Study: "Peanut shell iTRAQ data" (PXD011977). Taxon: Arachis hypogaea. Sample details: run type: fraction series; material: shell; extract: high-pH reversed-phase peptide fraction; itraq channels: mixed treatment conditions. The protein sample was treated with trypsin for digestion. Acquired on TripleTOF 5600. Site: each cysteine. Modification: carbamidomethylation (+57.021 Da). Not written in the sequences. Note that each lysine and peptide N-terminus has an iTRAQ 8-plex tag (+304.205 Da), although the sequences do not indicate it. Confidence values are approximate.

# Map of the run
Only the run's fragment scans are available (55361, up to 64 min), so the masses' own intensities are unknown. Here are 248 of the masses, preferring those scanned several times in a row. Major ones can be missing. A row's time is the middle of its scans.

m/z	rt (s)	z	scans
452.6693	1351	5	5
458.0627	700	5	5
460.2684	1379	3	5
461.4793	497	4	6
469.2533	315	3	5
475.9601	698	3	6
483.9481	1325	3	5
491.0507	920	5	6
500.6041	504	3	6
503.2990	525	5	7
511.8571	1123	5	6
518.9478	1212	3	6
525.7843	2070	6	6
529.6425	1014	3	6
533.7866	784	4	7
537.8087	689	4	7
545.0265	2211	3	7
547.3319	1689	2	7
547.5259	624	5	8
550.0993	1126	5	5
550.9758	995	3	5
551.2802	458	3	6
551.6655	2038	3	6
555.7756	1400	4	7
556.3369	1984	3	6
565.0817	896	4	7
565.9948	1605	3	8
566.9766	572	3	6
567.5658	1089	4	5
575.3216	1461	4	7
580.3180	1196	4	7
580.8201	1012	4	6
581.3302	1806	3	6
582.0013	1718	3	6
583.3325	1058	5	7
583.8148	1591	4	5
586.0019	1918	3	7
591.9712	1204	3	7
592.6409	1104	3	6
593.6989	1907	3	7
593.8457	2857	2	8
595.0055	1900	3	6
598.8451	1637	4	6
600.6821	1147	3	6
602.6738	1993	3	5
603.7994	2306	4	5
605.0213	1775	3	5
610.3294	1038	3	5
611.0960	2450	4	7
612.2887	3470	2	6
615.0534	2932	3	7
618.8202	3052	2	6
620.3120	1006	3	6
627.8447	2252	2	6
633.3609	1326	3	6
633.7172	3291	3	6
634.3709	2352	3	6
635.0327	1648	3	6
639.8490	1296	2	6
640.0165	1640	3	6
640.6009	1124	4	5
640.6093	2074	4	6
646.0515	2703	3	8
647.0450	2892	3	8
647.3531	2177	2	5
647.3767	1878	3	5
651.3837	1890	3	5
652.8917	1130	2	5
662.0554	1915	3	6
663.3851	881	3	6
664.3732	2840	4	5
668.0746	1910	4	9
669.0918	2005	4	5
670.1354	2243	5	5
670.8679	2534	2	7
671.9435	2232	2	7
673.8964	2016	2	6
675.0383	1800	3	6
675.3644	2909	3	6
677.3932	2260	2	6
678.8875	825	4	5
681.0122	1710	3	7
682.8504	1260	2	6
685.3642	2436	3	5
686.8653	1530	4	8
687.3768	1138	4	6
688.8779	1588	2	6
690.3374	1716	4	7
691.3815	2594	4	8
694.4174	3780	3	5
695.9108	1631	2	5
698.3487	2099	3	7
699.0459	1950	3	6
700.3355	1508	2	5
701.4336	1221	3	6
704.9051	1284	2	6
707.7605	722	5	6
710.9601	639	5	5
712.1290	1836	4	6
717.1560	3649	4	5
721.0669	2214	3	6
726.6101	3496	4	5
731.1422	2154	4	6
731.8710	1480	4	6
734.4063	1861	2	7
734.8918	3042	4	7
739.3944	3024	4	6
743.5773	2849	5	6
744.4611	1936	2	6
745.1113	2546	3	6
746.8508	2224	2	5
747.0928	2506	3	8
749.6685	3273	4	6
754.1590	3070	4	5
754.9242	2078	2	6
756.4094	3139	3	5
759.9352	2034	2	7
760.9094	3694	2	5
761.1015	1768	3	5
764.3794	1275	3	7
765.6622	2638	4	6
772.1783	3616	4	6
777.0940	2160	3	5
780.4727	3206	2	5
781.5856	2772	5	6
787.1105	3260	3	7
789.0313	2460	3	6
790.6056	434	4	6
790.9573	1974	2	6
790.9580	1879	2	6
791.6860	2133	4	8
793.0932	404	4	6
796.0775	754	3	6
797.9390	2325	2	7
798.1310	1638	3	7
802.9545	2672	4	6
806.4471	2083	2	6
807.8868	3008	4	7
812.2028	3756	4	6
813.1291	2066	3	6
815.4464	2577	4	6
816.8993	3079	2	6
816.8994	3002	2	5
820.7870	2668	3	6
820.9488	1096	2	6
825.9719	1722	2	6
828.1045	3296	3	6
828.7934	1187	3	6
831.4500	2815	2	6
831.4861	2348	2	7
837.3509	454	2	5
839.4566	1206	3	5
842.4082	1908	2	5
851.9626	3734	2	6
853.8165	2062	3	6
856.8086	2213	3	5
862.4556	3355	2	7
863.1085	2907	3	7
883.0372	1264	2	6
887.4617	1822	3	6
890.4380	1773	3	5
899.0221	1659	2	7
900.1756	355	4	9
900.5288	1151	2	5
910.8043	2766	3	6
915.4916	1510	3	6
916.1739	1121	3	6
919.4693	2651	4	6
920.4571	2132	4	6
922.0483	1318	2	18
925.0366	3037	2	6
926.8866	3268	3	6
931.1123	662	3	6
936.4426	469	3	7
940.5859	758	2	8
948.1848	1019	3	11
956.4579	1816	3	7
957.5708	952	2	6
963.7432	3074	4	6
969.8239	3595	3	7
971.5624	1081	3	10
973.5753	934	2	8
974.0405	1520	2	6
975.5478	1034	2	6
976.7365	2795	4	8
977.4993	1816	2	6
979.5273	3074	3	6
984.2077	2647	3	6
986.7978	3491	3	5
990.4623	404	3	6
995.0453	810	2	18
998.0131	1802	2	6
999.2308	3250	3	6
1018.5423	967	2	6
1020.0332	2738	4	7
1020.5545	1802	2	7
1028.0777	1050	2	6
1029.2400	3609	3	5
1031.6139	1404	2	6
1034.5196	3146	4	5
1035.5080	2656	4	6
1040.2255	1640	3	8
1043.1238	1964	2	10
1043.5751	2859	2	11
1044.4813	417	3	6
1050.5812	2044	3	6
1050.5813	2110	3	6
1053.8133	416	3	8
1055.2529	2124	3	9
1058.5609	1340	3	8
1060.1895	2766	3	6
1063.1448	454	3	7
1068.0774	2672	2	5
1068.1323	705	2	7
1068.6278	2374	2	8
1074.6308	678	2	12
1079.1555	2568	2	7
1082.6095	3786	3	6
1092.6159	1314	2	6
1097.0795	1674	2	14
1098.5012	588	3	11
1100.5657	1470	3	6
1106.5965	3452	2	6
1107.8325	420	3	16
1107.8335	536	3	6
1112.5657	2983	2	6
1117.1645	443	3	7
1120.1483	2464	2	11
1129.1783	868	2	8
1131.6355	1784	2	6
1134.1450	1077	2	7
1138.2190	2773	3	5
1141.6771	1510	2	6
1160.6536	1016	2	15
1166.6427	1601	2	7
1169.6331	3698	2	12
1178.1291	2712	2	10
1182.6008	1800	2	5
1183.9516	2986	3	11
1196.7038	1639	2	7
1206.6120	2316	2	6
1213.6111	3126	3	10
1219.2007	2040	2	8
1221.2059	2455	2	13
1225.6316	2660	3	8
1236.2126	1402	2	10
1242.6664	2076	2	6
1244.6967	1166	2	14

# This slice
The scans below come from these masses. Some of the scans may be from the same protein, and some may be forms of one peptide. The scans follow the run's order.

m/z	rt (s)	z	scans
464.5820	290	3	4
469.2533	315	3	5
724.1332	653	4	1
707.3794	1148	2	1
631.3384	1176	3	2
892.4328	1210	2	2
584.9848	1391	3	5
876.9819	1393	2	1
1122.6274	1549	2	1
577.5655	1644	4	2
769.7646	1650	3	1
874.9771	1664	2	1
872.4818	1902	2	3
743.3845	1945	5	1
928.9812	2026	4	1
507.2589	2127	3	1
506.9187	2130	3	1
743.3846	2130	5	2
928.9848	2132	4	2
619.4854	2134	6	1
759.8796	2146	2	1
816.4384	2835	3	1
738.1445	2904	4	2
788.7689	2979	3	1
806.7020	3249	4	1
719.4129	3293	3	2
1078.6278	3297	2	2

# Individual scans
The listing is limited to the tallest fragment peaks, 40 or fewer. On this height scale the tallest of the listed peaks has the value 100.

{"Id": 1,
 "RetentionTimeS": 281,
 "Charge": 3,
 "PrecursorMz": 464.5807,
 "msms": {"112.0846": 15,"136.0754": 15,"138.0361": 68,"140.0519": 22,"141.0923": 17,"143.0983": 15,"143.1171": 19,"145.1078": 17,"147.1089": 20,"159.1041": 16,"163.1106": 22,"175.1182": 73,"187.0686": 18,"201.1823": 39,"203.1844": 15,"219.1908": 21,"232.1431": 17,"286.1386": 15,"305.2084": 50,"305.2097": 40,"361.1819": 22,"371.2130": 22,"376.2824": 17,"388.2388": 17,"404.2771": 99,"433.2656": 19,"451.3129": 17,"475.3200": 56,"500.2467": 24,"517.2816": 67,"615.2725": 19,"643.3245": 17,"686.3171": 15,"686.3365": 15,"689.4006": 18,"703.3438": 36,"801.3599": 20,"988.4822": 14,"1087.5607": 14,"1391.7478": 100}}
Marked peaks: 112.0846 immonium R-NH3, 175.1182 y1, 187.0686 internal DA, 286.1386 internal AVD, 305.2097 cleaved tag, 371.2130 y3-NH3, 376.2824 a1, 388.2388 y3, 404.2771 b1, 475.3200 b2, 500.2467 y4-NH3, 517.2816 y4, 615.2725 y5-NH3, 686.3171 y6-NH3, 689.4006 b4, 703.3438 y6, 988.4822 y9, 1391.7478 parent
Peptide candidates:
1. VAVDADEGRR | 0.85

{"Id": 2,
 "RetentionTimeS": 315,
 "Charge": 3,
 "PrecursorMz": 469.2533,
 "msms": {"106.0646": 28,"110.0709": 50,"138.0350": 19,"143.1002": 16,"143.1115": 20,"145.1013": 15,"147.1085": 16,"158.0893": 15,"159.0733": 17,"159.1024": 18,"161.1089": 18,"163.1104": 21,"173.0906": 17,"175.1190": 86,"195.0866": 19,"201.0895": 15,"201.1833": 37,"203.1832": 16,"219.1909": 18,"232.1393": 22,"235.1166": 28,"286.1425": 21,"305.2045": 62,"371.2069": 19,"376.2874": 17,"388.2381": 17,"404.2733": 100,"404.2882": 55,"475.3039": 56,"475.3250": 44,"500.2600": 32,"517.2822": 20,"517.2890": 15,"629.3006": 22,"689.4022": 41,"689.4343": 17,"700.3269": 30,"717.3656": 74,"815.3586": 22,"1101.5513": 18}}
Marked peaks: 158.0893 y1-NH3, 175.1190 y1, 286.1425 internal AVD, 376.2874 a1, 388.2381 y3, 404.2882 b1, 475.3250 b2, 500.2600 y4-NH3, 517.2822 y4, 629.3006 y5-NH3, 689.4022 b4, 700.3269 y6-NH3, 717.3656 y6, 815.3586 y7-NH3
Peptide candidates:
1. VAVDAEEGRR | 0.99

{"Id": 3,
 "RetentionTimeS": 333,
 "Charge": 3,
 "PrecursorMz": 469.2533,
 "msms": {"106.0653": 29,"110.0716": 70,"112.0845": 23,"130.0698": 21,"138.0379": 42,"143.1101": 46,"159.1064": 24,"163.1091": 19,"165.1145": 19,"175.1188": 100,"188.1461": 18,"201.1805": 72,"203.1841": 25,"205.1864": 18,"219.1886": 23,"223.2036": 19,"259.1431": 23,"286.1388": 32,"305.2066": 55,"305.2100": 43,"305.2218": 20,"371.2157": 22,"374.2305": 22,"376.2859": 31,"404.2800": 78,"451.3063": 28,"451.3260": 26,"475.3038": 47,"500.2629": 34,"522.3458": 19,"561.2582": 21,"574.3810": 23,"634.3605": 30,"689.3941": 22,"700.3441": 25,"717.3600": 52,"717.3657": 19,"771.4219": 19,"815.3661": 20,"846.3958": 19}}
Same precursor as scan 2 and at about the same time. The peaks in common include scan 2's b1, y1 and y6.
Marked peaks: 175.1188 y1, 259.1431 y4++, 286.1388 internal AVD, 305.2100 cleaved tag, 371.2157 y3-NH3, 376.2859 a1, 404.2800 b1, 500.2629 y4-NH3, 574.3810 b3, 700.3441 y6-NH3, 717.3657 y6, 815.3661 y7-NH3
Peptide candidates:
1. VAVDAEEGRR | 0.99

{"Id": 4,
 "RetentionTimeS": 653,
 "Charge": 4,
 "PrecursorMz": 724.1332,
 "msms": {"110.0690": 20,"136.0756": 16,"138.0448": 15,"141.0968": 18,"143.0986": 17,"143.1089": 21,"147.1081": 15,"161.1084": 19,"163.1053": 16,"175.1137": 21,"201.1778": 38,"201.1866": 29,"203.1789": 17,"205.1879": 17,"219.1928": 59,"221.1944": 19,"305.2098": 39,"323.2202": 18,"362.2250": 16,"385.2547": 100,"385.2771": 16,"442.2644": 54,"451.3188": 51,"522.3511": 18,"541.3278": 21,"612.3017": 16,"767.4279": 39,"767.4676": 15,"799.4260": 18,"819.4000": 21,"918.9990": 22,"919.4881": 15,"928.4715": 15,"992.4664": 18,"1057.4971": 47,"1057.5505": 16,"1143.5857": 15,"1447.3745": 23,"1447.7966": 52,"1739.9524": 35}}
Marked peaks: 110.0690 immonium H, 305.2098 cleaved tag, 385.2547 y3, 442.2644 b1, 541.3278 b2, 767.4279 y7, 799.4260 b4, 918.9990 y14++, 928.4715 b5, 1057.4971 b6, 1739.9524 y13
Peptide candidates:
1. HVEEEEPPQEDAKPIGDPIR | 0.90

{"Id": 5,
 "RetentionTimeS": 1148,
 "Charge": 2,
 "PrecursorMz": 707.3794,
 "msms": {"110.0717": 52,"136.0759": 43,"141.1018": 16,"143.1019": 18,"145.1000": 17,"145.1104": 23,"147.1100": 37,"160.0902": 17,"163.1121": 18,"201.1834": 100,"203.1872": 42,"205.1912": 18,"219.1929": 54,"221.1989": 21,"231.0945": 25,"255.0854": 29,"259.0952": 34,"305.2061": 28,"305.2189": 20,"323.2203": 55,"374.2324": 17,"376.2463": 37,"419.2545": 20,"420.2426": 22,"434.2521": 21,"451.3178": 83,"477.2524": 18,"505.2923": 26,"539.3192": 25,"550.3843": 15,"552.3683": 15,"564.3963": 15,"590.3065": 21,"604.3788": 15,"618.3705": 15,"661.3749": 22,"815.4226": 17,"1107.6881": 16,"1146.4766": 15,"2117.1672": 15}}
Marked peaks: no ion series assigned
Peptide candidates: none found

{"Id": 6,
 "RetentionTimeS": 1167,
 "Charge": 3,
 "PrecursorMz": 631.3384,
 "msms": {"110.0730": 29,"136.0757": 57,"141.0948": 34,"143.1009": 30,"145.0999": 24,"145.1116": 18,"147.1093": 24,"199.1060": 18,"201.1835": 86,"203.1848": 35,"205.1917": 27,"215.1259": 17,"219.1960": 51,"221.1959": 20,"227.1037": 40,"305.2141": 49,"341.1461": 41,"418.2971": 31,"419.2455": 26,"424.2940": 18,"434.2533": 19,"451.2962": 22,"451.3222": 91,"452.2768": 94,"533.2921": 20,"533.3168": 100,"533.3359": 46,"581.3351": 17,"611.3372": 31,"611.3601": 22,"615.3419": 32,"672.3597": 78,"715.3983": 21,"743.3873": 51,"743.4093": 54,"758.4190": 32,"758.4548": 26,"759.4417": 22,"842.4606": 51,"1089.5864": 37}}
Marked peaks: 136.0757 immonium Y, 305.2141 cleaved tag, 341.1461 internal PEN, 424.2940 a1, 451.3222 y1, 452.2768 b1, 611.3601 y2, 615.3419 b2, 672.3597 b3, 743.4093 b4, 842.4606 b5
Peptide candidates:
1. FYGAVPENVCK | 0.99

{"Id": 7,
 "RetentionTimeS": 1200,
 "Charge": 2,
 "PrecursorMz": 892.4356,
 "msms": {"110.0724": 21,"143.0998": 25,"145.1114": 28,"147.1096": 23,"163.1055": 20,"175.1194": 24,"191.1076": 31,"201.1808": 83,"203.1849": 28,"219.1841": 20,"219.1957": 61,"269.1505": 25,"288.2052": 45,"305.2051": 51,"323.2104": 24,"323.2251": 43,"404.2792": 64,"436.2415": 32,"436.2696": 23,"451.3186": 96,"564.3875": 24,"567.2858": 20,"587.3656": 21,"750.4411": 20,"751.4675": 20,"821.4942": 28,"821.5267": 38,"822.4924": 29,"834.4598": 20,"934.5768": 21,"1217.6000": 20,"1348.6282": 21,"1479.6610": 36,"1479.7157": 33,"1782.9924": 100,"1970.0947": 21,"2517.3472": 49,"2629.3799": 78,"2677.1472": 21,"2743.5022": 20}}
Marked peaks: 175.1194 y1, 288.2052 y2, 567.2858 b2, 1348.6282 y11
Peptide candidates:
1. MMEENEEGLEIR | 0.90

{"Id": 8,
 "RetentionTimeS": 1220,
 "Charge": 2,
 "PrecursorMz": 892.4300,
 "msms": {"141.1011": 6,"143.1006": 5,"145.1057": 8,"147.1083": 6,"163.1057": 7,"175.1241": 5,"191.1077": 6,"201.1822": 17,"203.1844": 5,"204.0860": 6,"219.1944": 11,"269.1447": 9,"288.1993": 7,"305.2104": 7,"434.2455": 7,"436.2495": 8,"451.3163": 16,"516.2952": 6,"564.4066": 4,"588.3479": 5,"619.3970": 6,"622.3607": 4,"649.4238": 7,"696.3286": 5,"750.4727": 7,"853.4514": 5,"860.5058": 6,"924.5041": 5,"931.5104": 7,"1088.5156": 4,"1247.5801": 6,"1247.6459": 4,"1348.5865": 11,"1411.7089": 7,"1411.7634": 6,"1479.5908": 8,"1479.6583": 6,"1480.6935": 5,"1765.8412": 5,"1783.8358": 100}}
Marked peaks: 288.1993 y2, 305.2104 cleaved tag, 436.2495 b1, 696.3286 b3, 1088.5156 y9, 1348.5865 y11, 1479.5908 b10-NH3, 1783.8358 parent
Peptide candidates:
1. MMEENEEGLEIR | 0.90

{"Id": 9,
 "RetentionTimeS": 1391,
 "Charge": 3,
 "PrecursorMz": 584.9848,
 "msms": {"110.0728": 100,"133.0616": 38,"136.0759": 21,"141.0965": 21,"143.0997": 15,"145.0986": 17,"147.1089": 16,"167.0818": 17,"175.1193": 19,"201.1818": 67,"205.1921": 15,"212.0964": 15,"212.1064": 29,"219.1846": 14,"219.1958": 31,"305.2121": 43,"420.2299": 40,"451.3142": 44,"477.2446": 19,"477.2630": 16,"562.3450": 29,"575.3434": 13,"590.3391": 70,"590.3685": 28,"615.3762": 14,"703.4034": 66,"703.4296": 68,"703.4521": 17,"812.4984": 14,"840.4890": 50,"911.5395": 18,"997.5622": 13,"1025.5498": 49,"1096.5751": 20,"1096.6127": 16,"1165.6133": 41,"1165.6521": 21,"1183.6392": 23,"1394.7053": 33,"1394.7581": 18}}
Marked peaks: 110.0728 immonium H, 133.0616 y1, 305.2121 cleaved tag, 477.2630 b2, 562.3450 a3, 590.3391 b3, 703.4296 b4, 812.4984 a5, 840.4890 b5, 911.5395 b6, 1025.5498 b7, 1096.6127 b8, 1165.6133 b9-H2O, 1183.6392 b9, 1394.7581 b11
Peptide candidates:
1. DGLLHANASPNLLN | 0.99

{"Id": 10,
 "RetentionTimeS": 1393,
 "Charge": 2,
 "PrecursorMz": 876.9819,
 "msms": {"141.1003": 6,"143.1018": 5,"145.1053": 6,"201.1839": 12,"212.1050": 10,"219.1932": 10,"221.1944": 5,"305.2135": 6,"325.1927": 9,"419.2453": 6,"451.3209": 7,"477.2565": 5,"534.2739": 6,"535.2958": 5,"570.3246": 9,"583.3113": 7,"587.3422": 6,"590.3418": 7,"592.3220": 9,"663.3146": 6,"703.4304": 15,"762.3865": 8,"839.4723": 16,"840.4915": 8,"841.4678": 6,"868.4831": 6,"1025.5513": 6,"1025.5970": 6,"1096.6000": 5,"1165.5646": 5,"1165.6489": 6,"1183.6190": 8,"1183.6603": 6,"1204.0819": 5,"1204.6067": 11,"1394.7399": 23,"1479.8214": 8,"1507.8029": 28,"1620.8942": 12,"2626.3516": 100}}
The same neutral mass as scan 9, at another charge and at about the same time. The peaks in common include that scan's b2, b3, b4, b5, b7, b8, b9 and b11.
Marked peaks: 305.2135 cleaved tag, 477.2565 b2, 570.3246 y5, 583.3113 b9-H2O++, 590.3418 b3, 592.3220 b9++, 703.4304 b4, 840.4915 b5, 868.4831 parent-NH3++, 1025.5513 b7, 1096.6000 b8, 1165.6489 b9-H2O, 1183.6190 b9, 1394.7399 b11, 1479.8214 a12, 1507.8029 b12, 1620.8942 b13
Peptide candidates:
1. DGLLHANASPNLLN | 0.99

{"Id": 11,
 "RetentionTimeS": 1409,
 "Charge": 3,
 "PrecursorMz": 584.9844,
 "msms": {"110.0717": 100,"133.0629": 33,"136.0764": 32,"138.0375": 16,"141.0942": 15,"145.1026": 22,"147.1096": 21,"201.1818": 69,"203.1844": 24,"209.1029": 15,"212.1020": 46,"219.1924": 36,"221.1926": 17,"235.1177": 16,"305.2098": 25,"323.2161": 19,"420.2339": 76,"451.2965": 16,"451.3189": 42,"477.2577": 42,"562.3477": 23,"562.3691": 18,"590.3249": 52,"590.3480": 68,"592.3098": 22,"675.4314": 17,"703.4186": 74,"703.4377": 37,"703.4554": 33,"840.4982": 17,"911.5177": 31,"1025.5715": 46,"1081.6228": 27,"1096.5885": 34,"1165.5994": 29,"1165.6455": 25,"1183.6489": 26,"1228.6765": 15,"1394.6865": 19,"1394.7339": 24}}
Same precursor as scan 9 and at about the same time. Shared peaks include that scan's b3, b4, b5, b7, b8, b9, b11 and y1.
Marked peaks: 110.0717 immonium H, 133.0629 y1, 209.1029 internal HA, 212.1020 internal PN, 420.2339 b1, 477.2577 b2, 562.3477 a3, 590.3480 b3, 703.4377 b4, 840.4982 b5, 911.5177 b6, 1025.5715 b7, 1096.5885 b8, 1165.6455 b9-H2O, 1183.6489 b9, 1394.7339 b11
Peptide candidates:
1. DGLLHANASPNLLN | 0.99

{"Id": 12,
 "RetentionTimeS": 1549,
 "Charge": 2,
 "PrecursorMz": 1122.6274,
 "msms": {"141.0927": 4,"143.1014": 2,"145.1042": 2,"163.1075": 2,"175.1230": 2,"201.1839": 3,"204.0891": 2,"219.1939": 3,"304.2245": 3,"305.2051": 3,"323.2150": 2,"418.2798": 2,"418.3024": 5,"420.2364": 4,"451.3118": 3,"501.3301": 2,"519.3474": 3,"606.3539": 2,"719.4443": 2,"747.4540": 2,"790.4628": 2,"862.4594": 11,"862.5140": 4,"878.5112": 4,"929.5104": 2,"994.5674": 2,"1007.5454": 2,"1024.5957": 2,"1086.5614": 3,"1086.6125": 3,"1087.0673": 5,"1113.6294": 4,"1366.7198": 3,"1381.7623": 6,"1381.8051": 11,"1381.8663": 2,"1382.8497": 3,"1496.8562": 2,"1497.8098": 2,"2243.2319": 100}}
Marked peaks: 420.2364 b1, 451.3118 y1, 790.4628 b5, 878.5112 y6, 1113.6294 parent-H2O++, 1366.7198 b10
Peptide candidates:
1. DSVLAFSENVPGTTAK | 0.90

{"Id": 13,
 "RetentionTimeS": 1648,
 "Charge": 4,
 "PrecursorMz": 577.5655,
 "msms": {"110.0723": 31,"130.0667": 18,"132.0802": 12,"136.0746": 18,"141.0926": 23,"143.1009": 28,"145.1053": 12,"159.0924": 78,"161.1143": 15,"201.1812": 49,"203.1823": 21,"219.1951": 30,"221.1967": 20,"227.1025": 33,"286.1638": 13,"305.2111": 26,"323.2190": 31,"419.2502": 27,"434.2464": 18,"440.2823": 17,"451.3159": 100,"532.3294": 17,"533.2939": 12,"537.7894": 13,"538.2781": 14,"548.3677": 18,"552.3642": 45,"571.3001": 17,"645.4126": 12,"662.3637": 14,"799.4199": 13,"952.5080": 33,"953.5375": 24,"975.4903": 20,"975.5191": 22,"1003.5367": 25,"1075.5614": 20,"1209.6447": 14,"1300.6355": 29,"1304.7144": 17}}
Marked peaks: 110.0723 immonium H, 159.0924 immonium W, 286.1638 b2++, 305.2111 cleaved tag, 451.3159 y1, 537.7894 b7++, 552.3642 y2, 799.4199 b4, 1300.6355 b9
Peptide candidates:
1. EHVEGFAPEVAWVTK | 0.90

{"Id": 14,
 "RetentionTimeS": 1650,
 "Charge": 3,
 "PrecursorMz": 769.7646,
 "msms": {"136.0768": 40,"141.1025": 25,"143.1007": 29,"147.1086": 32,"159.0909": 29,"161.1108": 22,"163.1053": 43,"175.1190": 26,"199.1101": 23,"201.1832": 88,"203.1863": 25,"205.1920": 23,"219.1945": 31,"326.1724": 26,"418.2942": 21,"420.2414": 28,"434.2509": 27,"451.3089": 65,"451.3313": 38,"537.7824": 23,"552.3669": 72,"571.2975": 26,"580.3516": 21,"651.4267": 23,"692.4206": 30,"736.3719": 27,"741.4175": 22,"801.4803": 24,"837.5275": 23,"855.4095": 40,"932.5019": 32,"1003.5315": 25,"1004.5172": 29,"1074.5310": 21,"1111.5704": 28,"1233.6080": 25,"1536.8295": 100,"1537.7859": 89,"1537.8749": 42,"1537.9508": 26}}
Marked peaks: 159.0909 immonium W, 434.2509 b1, 537.7824 b7++, 552.3669 y2, 651.4267 y3, 837.5275 y4, 1003.5315 b6, 1074.5310 b7
Peptide candidates:
1. EHVEGFAPEVAWVTK | 0.90

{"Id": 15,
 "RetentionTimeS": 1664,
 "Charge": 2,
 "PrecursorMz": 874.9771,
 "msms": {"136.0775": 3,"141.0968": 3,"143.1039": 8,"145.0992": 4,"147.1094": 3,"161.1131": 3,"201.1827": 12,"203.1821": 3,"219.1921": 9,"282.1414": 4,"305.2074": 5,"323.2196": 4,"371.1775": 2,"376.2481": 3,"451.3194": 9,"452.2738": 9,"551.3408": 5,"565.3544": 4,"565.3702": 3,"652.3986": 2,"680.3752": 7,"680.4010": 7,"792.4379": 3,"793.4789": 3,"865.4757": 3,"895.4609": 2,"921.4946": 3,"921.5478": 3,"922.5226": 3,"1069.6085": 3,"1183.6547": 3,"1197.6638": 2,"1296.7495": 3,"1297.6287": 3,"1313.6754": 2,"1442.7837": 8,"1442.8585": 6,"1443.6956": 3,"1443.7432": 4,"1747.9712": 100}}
Marked peaks: no ion series assigned
Peptide candidates: none found

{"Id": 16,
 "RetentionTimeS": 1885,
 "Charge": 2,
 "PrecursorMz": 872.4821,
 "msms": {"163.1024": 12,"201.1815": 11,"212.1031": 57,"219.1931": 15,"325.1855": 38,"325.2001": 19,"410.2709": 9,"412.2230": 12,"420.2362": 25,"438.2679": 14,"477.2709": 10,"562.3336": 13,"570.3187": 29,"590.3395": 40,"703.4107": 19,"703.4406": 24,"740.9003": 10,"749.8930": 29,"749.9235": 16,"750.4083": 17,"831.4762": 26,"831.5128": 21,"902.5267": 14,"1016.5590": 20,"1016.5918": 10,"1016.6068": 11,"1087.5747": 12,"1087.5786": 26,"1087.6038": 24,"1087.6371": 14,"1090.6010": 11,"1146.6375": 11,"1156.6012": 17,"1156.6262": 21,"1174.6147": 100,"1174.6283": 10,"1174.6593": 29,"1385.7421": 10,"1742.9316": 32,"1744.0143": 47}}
Marked peaks: 325.1855 internal PNL, 420.2362 b1, 438.2679 internal PNLL, 570.3187 y5, 590.3395 b3, 703.4406 b4, 831.4762 b5, 902.5267 b6, 1016.5590 b7, 1087.6038 b8, 1146.6375 a9, 1156.6262 b9-H2O, 1174.6283 b9, 1385.7421 b11
Peptide candidates:
1. DGLLQANASPNLLN | 0.99

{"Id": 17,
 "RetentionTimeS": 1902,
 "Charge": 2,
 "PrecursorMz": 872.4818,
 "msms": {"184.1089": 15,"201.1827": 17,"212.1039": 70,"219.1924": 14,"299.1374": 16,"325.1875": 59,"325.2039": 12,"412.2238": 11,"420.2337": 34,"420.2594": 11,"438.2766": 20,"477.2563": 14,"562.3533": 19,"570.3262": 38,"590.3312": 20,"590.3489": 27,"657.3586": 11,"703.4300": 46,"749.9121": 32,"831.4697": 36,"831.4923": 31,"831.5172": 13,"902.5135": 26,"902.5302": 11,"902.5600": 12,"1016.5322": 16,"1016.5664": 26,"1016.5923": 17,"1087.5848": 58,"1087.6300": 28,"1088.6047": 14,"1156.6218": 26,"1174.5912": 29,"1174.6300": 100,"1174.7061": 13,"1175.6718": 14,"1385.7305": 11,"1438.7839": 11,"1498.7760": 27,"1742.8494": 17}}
The same precursor as scan 16 and at about the same time. The peaks in common include scan 16's b4, b5, b6, b7, b8, b9, b11 and y5.
Marked peaks: 184.1089 internal PN-CO, 212.1039 internal PN, 299.1374 internal SPN, 325.1875 internal PNL, 420.2337 b1, 477.2563 b2, 562.3533 a3, 570.3262 y5, 590.3489 b3, 657.3586 y6, 703.4300 b4, 831.4923 b5, 902.5302 b6, 1016.5664 b7, 1087.5848 b8, 1156.6218 b9-H2O, 1174.6300 b9, 1385.7305 b11
Peptide candidates:
1. DGLLQANASPNLLN | 0.99

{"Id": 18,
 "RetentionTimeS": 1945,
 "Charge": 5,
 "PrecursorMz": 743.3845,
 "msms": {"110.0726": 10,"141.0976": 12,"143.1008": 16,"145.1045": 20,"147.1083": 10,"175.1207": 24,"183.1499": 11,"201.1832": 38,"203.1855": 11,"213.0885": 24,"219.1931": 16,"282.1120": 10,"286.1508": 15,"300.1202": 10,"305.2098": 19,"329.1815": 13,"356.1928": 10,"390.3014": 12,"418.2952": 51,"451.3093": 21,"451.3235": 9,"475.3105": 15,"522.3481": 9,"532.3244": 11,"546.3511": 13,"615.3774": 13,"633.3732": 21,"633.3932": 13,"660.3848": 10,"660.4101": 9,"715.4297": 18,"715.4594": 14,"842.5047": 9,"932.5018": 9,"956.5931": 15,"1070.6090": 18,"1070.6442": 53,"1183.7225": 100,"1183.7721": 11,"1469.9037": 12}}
Marked peaks: 110.0726 immonium H, 300.1202 internal SPD, 305.2098 cleaved tag, 329.1815 internal NLT, 390.3014 a1, 418.2952 b1, 451.3235 y1, 475.3105 b2, 522.3481 y2, 546.3511 b3, 615.3774 b4-H2O, 633.3932 b4, 932.5018 b7
Peptide candidates:
1. LGASPDSIAN(+0.98)GIPLEDFGHGHPDPNLTYAK | 0.45
2. LGASPDSIANGIPLEDFGHGHPDPNLTYAK isolated at M+1 | 0.10
A deamidated peptide is hard to tell from a heavier isotope of the unmodified one.

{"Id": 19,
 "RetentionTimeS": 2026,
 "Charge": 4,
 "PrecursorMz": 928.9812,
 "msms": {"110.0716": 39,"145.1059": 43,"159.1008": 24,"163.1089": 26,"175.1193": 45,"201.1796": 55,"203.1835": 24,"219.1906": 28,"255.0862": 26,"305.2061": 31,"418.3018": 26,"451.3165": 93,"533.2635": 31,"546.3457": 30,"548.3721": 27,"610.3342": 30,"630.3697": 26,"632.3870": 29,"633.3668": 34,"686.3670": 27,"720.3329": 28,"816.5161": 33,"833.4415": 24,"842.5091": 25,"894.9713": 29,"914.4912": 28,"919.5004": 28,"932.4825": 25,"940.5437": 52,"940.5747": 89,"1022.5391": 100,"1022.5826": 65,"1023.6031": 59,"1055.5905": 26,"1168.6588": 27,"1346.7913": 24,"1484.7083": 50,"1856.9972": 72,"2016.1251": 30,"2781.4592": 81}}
Marked peaks: no ion series assigned
Peptide candidates: not identified

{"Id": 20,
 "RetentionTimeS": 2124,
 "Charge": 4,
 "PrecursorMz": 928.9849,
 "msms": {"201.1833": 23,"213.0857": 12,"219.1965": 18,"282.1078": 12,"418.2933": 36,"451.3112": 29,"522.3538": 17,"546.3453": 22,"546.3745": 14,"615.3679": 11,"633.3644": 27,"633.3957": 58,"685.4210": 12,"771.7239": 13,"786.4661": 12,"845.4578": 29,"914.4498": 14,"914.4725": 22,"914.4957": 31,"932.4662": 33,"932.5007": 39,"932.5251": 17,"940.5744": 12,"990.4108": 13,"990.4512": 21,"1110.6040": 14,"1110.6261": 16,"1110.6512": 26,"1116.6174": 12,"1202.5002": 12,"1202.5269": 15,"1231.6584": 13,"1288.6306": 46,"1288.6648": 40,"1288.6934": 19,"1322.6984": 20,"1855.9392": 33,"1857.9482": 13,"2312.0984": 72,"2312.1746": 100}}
Marked peaks: 213.0857 internal PD, 418.2933 b1, 451.3112 y1, 522.3538 y2, 546.3453 b3, 615.3679 b4-H2O, 633.3957 b4, 685.4210 y3, 786.4661 y4, 845.4578 b6, 914.4957 b7-H2O, 932.5007 b7, 1110.6512 y7, 1116.6174 b9, 1231.6584 b10, 1288.6648 b11, 1855.9392 b16, 1857.9482 y14, 2312.1746 y18
Peptide candidates:
1. LGASPDSIAN(+0.98)GIPLEDFGHGHPDPNLTYAK | 0.98

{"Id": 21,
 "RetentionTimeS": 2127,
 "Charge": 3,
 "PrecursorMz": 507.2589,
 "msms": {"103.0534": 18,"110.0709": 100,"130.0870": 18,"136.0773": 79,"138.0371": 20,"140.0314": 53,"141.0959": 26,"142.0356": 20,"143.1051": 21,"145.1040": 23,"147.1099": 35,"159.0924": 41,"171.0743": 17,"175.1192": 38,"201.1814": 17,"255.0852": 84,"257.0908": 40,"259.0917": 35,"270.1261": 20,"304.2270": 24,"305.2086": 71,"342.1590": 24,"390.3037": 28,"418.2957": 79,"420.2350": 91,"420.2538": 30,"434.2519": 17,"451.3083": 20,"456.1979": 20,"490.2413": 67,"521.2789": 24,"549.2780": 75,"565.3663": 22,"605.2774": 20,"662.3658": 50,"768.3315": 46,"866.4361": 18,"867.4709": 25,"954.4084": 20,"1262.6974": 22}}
Marked peaks: 136.0773 immonium Y, 159.0924 immonium W, 175.1192 y1, 390.3037 a1, 418.2957 b1, 490.2413 y3, 565.3663 b2, 768.3315 y5
Peptide candidates:
1. LFGEYDWER isolated at M+1 | 0.99

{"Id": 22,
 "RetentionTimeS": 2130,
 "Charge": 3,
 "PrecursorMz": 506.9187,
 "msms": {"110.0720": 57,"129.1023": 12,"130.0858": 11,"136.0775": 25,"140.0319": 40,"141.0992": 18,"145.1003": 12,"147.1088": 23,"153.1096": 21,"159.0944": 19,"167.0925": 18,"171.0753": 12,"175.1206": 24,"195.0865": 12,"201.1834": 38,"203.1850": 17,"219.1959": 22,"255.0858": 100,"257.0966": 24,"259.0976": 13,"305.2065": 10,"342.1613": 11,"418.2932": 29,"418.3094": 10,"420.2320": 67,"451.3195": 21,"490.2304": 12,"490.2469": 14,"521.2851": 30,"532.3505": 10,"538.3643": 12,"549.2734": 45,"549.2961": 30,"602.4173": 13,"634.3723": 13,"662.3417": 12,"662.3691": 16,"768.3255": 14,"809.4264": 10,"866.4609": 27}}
Marked peaks: 136.0775 immonium Y, 159.0944 immonium W, 175.1206 y1, 418.2932 b1, 490.2469 y3, 768.3255 y5
Peptide candidates:
1. LFGEYDWER | 0.90

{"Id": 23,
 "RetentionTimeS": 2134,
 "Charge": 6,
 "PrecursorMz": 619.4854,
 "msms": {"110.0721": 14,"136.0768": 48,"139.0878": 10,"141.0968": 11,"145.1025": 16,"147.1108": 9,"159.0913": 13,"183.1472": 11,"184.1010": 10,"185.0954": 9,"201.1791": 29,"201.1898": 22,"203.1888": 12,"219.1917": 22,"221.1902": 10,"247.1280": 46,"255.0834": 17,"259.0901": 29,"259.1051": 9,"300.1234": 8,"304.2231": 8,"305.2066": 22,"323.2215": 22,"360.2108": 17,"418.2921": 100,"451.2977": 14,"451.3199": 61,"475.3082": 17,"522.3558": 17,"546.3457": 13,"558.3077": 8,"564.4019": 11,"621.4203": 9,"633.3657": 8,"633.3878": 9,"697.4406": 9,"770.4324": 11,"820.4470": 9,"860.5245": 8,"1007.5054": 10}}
Against scan 20, the neutral mass is about 1.04 Da lighter. The peaks in common include scan 20's b1, b3, b4, y1 and y2.
Marked peaks: 110.0721 immonium H, 136.0768 immonium Y, 418.2921 b1, 451.3199 y1, 522.3558 y2, 546.3457 b3, 633.3878 b4
Peptide candidates:
1. LGASPDSIANGIPLEDFGHGHPDPNLTYAK | 0.50

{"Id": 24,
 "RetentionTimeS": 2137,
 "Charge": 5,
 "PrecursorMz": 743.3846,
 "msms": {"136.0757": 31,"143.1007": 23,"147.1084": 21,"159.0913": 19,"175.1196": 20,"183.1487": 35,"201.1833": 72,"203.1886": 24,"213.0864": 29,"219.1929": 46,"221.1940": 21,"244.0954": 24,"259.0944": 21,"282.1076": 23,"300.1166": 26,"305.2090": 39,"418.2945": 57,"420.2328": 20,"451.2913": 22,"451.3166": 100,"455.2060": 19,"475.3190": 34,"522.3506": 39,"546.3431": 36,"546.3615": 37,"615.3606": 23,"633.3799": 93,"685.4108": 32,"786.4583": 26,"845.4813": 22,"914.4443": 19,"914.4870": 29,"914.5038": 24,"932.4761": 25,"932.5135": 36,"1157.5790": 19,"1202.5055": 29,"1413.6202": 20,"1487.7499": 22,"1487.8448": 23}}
The same neutral mass as scan 20, in a different charge state and at about the same time. Shared peaks include scan 20's b1, b7, y1, y2, y3 and y4.
Marked peaks: 136.0757 immonium Y, 213.0864 internal PD, 282.1076 internal SPD-H2O, 300.1166 internal SPD, 305.2090 cleaved tag, 418.2945 b1, 451.3166 y1, 475.3190 b2, 522.3506 y2, 546.3615 b3, 633.3799 b4, 685.4108 y3, 786.4583 y4, 845.4813 b6, 914.4870 b7-H2O, 932.5135 b7
Peptide candidates:
1. LGASPDSIAN(+0.98)GIPLEDFGHGHPDPNLTYAK | 0.70
2. LGASPDSIANGIPLEDFGHGHPDPNLTYAK isolated at M+1 | 0.15
A deamidated peptide is hard to tell from a heavier isotope of the unmodified one.

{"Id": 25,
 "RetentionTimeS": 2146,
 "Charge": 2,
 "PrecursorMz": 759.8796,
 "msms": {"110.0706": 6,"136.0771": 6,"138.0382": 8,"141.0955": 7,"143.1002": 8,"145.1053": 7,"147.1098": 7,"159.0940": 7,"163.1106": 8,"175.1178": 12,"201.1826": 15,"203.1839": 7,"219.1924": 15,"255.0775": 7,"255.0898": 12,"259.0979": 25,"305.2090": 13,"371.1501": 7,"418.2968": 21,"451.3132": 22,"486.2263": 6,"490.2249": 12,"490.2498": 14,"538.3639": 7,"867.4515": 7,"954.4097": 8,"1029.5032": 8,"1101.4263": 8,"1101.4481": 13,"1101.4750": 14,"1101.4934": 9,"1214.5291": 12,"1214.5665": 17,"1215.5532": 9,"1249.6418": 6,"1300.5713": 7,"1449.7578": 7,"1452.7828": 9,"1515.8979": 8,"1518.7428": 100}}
Same neutral mass as scan 22, in a different charge state and at about the same time. The peaks in common include scan 22's b1, y1 and y3.
Marked peaks: 136.0771 immonium Y, 159.0940 immonium W, 175.1178 y1, 418.2968 b1, 490.2498 y3, 954.4097 y7, 1029.5032 b6, 1101.4750 y8
Peptide candidates:
1. LFGEYDWER | 0.99

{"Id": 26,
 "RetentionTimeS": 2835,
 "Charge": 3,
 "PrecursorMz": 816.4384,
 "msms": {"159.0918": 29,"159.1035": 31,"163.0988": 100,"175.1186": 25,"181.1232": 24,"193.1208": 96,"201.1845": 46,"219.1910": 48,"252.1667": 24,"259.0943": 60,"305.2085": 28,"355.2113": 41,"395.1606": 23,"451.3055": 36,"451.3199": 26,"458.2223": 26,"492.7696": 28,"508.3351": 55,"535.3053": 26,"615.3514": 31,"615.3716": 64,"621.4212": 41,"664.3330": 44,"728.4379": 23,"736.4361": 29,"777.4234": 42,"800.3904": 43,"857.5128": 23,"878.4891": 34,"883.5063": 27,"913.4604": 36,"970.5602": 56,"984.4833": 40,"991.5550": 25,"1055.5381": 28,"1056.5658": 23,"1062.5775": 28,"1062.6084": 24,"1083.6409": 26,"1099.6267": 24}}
Marked peaks: 451.3199 y1, 508.3351 y2, 535.3053 b2, 621.4212 y3, 664.3330 b3, 736.4361 y4, 777.4234 b4, 878.4891 b5, 883.5063 y5, 970.5602 y6, 991.5550 b6, 1062.6084 b7, 1083.6409 y7
Peptide candidates:
1. TEEITLAGNMLSFDIGK | 0.99

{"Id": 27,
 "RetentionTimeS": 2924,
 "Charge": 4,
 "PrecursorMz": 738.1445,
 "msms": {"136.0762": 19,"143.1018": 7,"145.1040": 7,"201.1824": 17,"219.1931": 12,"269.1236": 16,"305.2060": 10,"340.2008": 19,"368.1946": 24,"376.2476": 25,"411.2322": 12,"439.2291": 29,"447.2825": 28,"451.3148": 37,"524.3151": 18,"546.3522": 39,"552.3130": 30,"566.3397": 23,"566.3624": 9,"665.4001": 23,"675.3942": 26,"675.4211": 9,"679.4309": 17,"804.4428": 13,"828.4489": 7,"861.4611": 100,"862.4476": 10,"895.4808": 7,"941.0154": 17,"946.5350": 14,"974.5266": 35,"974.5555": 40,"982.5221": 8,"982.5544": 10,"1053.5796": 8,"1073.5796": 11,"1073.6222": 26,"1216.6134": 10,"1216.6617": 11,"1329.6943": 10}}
Marked peaks: 376.2476 b1, 451.3148 y1, 804.4428 b5, 861.4611 b6, 974.5555 b7, 982.5544 y6, 1073.6222 y14++
Peptide candidates:
1. AEIADGLGLKFDELTEMGK | 0.90

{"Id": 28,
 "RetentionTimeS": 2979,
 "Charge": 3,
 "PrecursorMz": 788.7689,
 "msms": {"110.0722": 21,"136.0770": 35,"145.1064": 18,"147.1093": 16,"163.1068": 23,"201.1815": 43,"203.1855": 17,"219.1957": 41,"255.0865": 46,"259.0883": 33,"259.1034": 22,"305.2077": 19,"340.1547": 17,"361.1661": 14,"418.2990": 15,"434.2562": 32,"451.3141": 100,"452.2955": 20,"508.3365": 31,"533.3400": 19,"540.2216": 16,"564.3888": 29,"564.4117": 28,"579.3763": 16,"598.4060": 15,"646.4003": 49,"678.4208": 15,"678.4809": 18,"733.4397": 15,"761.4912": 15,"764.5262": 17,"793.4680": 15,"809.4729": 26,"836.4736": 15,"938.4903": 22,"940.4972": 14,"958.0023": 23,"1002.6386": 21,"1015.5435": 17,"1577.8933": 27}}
Marked peaks: 136.0770 immonium Y, 434.2562 b1, 451.3141 y1, 564.4117 y2, 646.4003 b3, 764.5262 y4, 809.4729 b4
Peptide candidates:
1. EVLYELNDDGFSLLK isolated at M+1 | 0.65
2. EVLYELN(+0.98)DDGFSLLK | 0.20
A deamidated peptide is hard to tell from a heavier isotope of the unmodified one.

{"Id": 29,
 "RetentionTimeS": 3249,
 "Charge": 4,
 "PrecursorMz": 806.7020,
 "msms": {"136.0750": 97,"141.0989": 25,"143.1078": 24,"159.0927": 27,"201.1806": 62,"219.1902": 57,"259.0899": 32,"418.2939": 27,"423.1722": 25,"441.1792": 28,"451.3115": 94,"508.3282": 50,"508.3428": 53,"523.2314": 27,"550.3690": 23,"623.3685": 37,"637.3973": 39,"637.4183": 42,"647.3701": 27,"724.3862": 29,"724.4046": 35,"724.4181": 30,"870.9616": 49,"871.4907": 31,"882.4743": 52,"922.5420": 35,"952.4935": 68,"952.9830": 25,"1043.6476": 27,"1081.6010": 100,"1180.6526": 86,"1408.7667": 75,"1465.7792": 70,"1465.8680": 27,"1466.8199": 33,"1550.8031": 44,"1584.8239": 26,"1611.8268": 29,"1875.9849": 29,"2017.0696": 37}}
Marked peaks: 136.0750 immonium Y, 451.3115 y1, 508.3428 y2, 623.3685 y3, 647.3701 b9++, 724.4046 b11-H2O++, 724.4181 y4, 870.9616 b13++, 871.4907 y13-NH3++, 882.4743 y6, 952.4935 b14++, 1081.6010 b7, 1180.6526 b8, 1408.7667 b10, 1465.7792 b11, 1465.8680 y11-H2O, 1466.8199 y11-NH3, 2017.0696 b15
Peptide candidates:
1. VLHGQNQVIDGFQYLLVLSATN(+0.98)GK | 0.98

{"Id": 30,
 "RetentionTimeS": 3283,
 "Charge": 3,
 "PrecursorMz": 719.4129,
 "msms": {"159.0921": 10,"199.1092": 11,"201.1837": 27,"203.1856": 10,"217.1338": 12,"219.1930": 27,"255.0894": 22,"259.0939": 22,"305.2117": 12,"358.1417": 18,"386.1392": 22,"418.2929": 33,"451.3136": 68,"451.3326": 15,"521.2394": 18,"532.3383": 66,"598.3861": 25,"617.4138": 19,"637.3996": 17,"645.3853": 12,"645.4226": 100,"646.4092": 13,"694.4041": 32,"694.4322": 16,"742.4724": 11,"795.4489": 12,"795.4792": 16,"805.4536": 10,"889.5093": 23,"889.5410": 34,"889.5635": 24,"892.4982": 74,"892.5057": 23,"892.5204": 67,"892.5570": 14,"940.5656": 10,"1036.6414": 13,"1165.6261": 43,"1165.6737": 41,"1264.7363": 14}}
Marked peaks: 159.0921 immonium W, 199.1092 internal PT, 305.2117 cleaved tag, 418.2929 b1, 451.3136 y1, 521.2394 internal PFFE, 532.3383 b2, 637.3996 y2, 645.4226 b3, 694.4322 y3, 742.4724 b4, 795.4792 y4, 889.5410 b5, 892.5204 y5, 1165.6737 b7, 1264.7363 b8
Peptide candidates:
1. LNLPFFEVPTGWK | 0.99

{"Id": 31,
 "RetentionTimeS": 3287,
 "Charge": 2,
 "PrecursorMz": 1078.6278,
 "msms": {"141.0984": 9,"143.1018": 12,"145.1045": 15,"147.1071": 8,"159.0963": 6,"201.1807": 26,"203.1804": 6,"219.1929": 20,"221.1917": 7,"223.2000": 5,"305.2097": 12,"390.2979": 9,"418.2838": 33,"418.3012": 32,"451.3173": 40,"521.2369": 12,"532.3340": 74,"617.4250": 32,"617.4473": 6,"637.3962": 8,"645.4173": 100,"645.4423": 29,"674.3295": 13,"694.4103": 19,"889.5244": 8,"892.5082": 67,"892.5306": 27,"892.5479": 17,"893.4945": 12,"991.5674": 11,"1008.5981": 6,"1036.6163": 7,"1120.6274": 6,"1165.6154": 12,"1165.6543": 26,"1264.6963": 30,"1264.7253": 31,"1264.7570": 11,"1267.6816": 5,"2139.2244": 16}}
The same neutral mass as scan 30, in a different charge state and at about the same time. Recurring here: scan 30's b1, b2, b3, b7, b8, y1, y2 and y5.
Marked peaks: 305.2097 cleaved tag, 390.2979 a1, 418.3012 b1, 451.3173 y1, 521.2369 internal PFFE, 532.3340 b2, 617.4250 a3, 637.3962 y2, 645.4173 b3, 694.4103 y3, 892.5306 y5, 1036.6163 b6, 1120.6274 y7, 1165.6543 b7, 1264.7253 b8, 1267.6816 y8
Peptide candidates:
1. LNLPFFEVPTGWK | 0.99

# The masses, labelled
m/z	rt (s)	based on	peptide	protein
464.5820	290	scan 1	VAVDADEGRR	a variant or close relative of IBB domain-containing protein (A0A445BKU3)
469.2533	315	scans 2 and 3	VAVDAEEGRR	IBB domain-containing protein (A0A445BKU3)
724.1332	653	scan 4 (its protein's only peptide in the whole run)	HVEEEEPPQEDAKPIGDPIR	BAH domain-containing protein (A0A444ZYV5) (rests on one peptide)
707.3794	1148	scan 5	unlabelled	-
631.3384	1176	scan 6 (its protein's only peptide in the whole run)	FYGAVPENVCK	Cell wall hydroxyproline-rich glycoprotein (A0A444ZJG6) (rests on one peptide)
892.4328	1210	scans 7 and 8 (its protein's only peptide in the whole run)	MMEENEEGLEIR	Glycosyltransferase (A0A445AD50) (rests on one peptide)
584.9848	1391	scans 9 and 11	DGLLHANASPNLLN	a variant or close relative of Band 7 domain-containing protein (A0A445DBZ0)
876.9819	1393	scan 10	DGLLHANASPNLLN	a variant or close relative of Band 7 domain-containing protein (A0A445DBZ0)
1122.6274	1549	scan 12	DSVLAFSENVPGTTAK	Band 7 domain-containing protein (A0A445DBZ0)
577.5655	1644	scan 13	EHVEGFAPEVAWVTK	proline--tRNA ligase (A0A444YJ19)
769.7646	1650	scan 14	EHVEGFAPEVAWVTK	proline--tRNA ligase (A0A444YJ19)
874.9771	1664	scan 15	unlabelled	-
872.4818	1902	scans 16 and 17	DGLLQANASPNLLN	Band 7 domain-containing protein (A0A445DBZ0)
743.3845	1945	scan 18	LGASPDSIAN(+0.98)GIPLEDFGHGHPDPNLTYAK (only a guess)	phosphoglucomutase (alpha-D-glucose-1,6-bisphosphate-dependent) (A0A6B9VF09), if the peptide is right
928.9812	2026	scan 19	unlabelled	-
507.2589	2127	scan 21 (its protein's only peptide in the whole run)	LFGEYDWER isolated at M+1	Leucine aminopeptidase (A0A444XUU8) (rests on one peptide)
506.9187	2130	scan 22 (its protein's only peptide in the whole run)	LFGEYDWER	Leucine aminopeptidase (A0A444XUU8) (rests on one peptide)
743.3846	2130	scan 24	LGASPDSIAN(+0.98)GIPLEDFGHGHPDPNLTYAK (uncertain)	phosphoglucomutase (alpha-D-glucose-1,6-bisphosphate-dependent) (A0A6B9VF09)
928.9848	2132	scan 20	LGASPDSIAN(+0.98)GIPLEDFGHGHPDPNLTYAK	phosphoglucomutase (alpha-D-glucose-1,6-bisphosphate-dependent) (A0A6B9VF09)
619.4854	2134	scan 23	LGASPDSIANGIPLEDFGHGHPDPNLTYAK (uncertain)	phosphoglucomutase (alpha-D-glucose-1,6-bisphosphate-dependent) (A0A6B9VF09), if the peptide is right
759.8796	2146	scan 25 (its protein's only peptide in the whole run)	LFGEYDWER	Leucine aminopeptidase (A0A444XUU8) (rests on one peptide)
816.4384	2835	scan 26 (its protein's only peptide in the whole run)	TEEITLAGNMLSFDIGK	Leucine-rich repeat-containing N-terminal plant-type domain-containing protein (A0A445DM99) (rests on one peptide)
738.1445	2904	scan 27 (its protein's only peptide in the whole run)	AEIADGLGLKFDELTEMGK	AAA+ ATPase domain-containing protein (A0A445DYN0) (rests on one peptide)
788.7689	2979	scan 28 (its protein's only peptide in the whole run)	EVLYELNDDGFSLLK isolated at M+1 (uncertain)	AAA+ ATPase domain-containing protein (A0A445DYN0) (rests on one peptide)
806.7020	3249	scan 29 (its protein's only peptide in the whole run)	VLHGQNQVIDGFQYLLVLSATN(+0.98)GK	Cystatin domain-containing protein (A0A445AMF4) (rests on one peptide)
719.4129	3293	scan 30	LNLPFFEVPTGWK	phosphoglucomutase (alpha-D-glucose-1,6-bisphosphate-dependent) (A0A6B9VF09)
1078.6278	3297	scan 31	LNLPFFEVPTGWK	phosphoglucomutase (alpha-D-glucose-1,6-bisphosphate-dependent) (A0A6B9VF09)

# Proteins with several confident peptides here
- Scans 1, 2 and 3: 2 peptides of IBB domain-containing protein (Ahy_A09g044801, A0A445BKU3) or of its close relatives.
- Scans 9, 10, 11, 12, 16 and 17: 3 peptides of Band 7 domain-containing protein (Ahy_A04g017727, A0A445DBZ0) or of its close relatives.
- Scans 20, 24, 30 and 31: 2 peptides of phosphoglucomutase (alpha-D-glucose-1,6-bisphosphate-dependent) (DS421_19g675230, A0A6B9VF09). These scans cover residues 303-332 and 410-422 of its 628 residues. Scans 18 and 23 may belong here too.
- Scans 27 and 28: 2 peptides of AAA+ ATPase domain-containing protein (Ahy_A03g014726, A0A445DYN0). These scans cover residues 211-229 and 755-769 of its 1287 residues.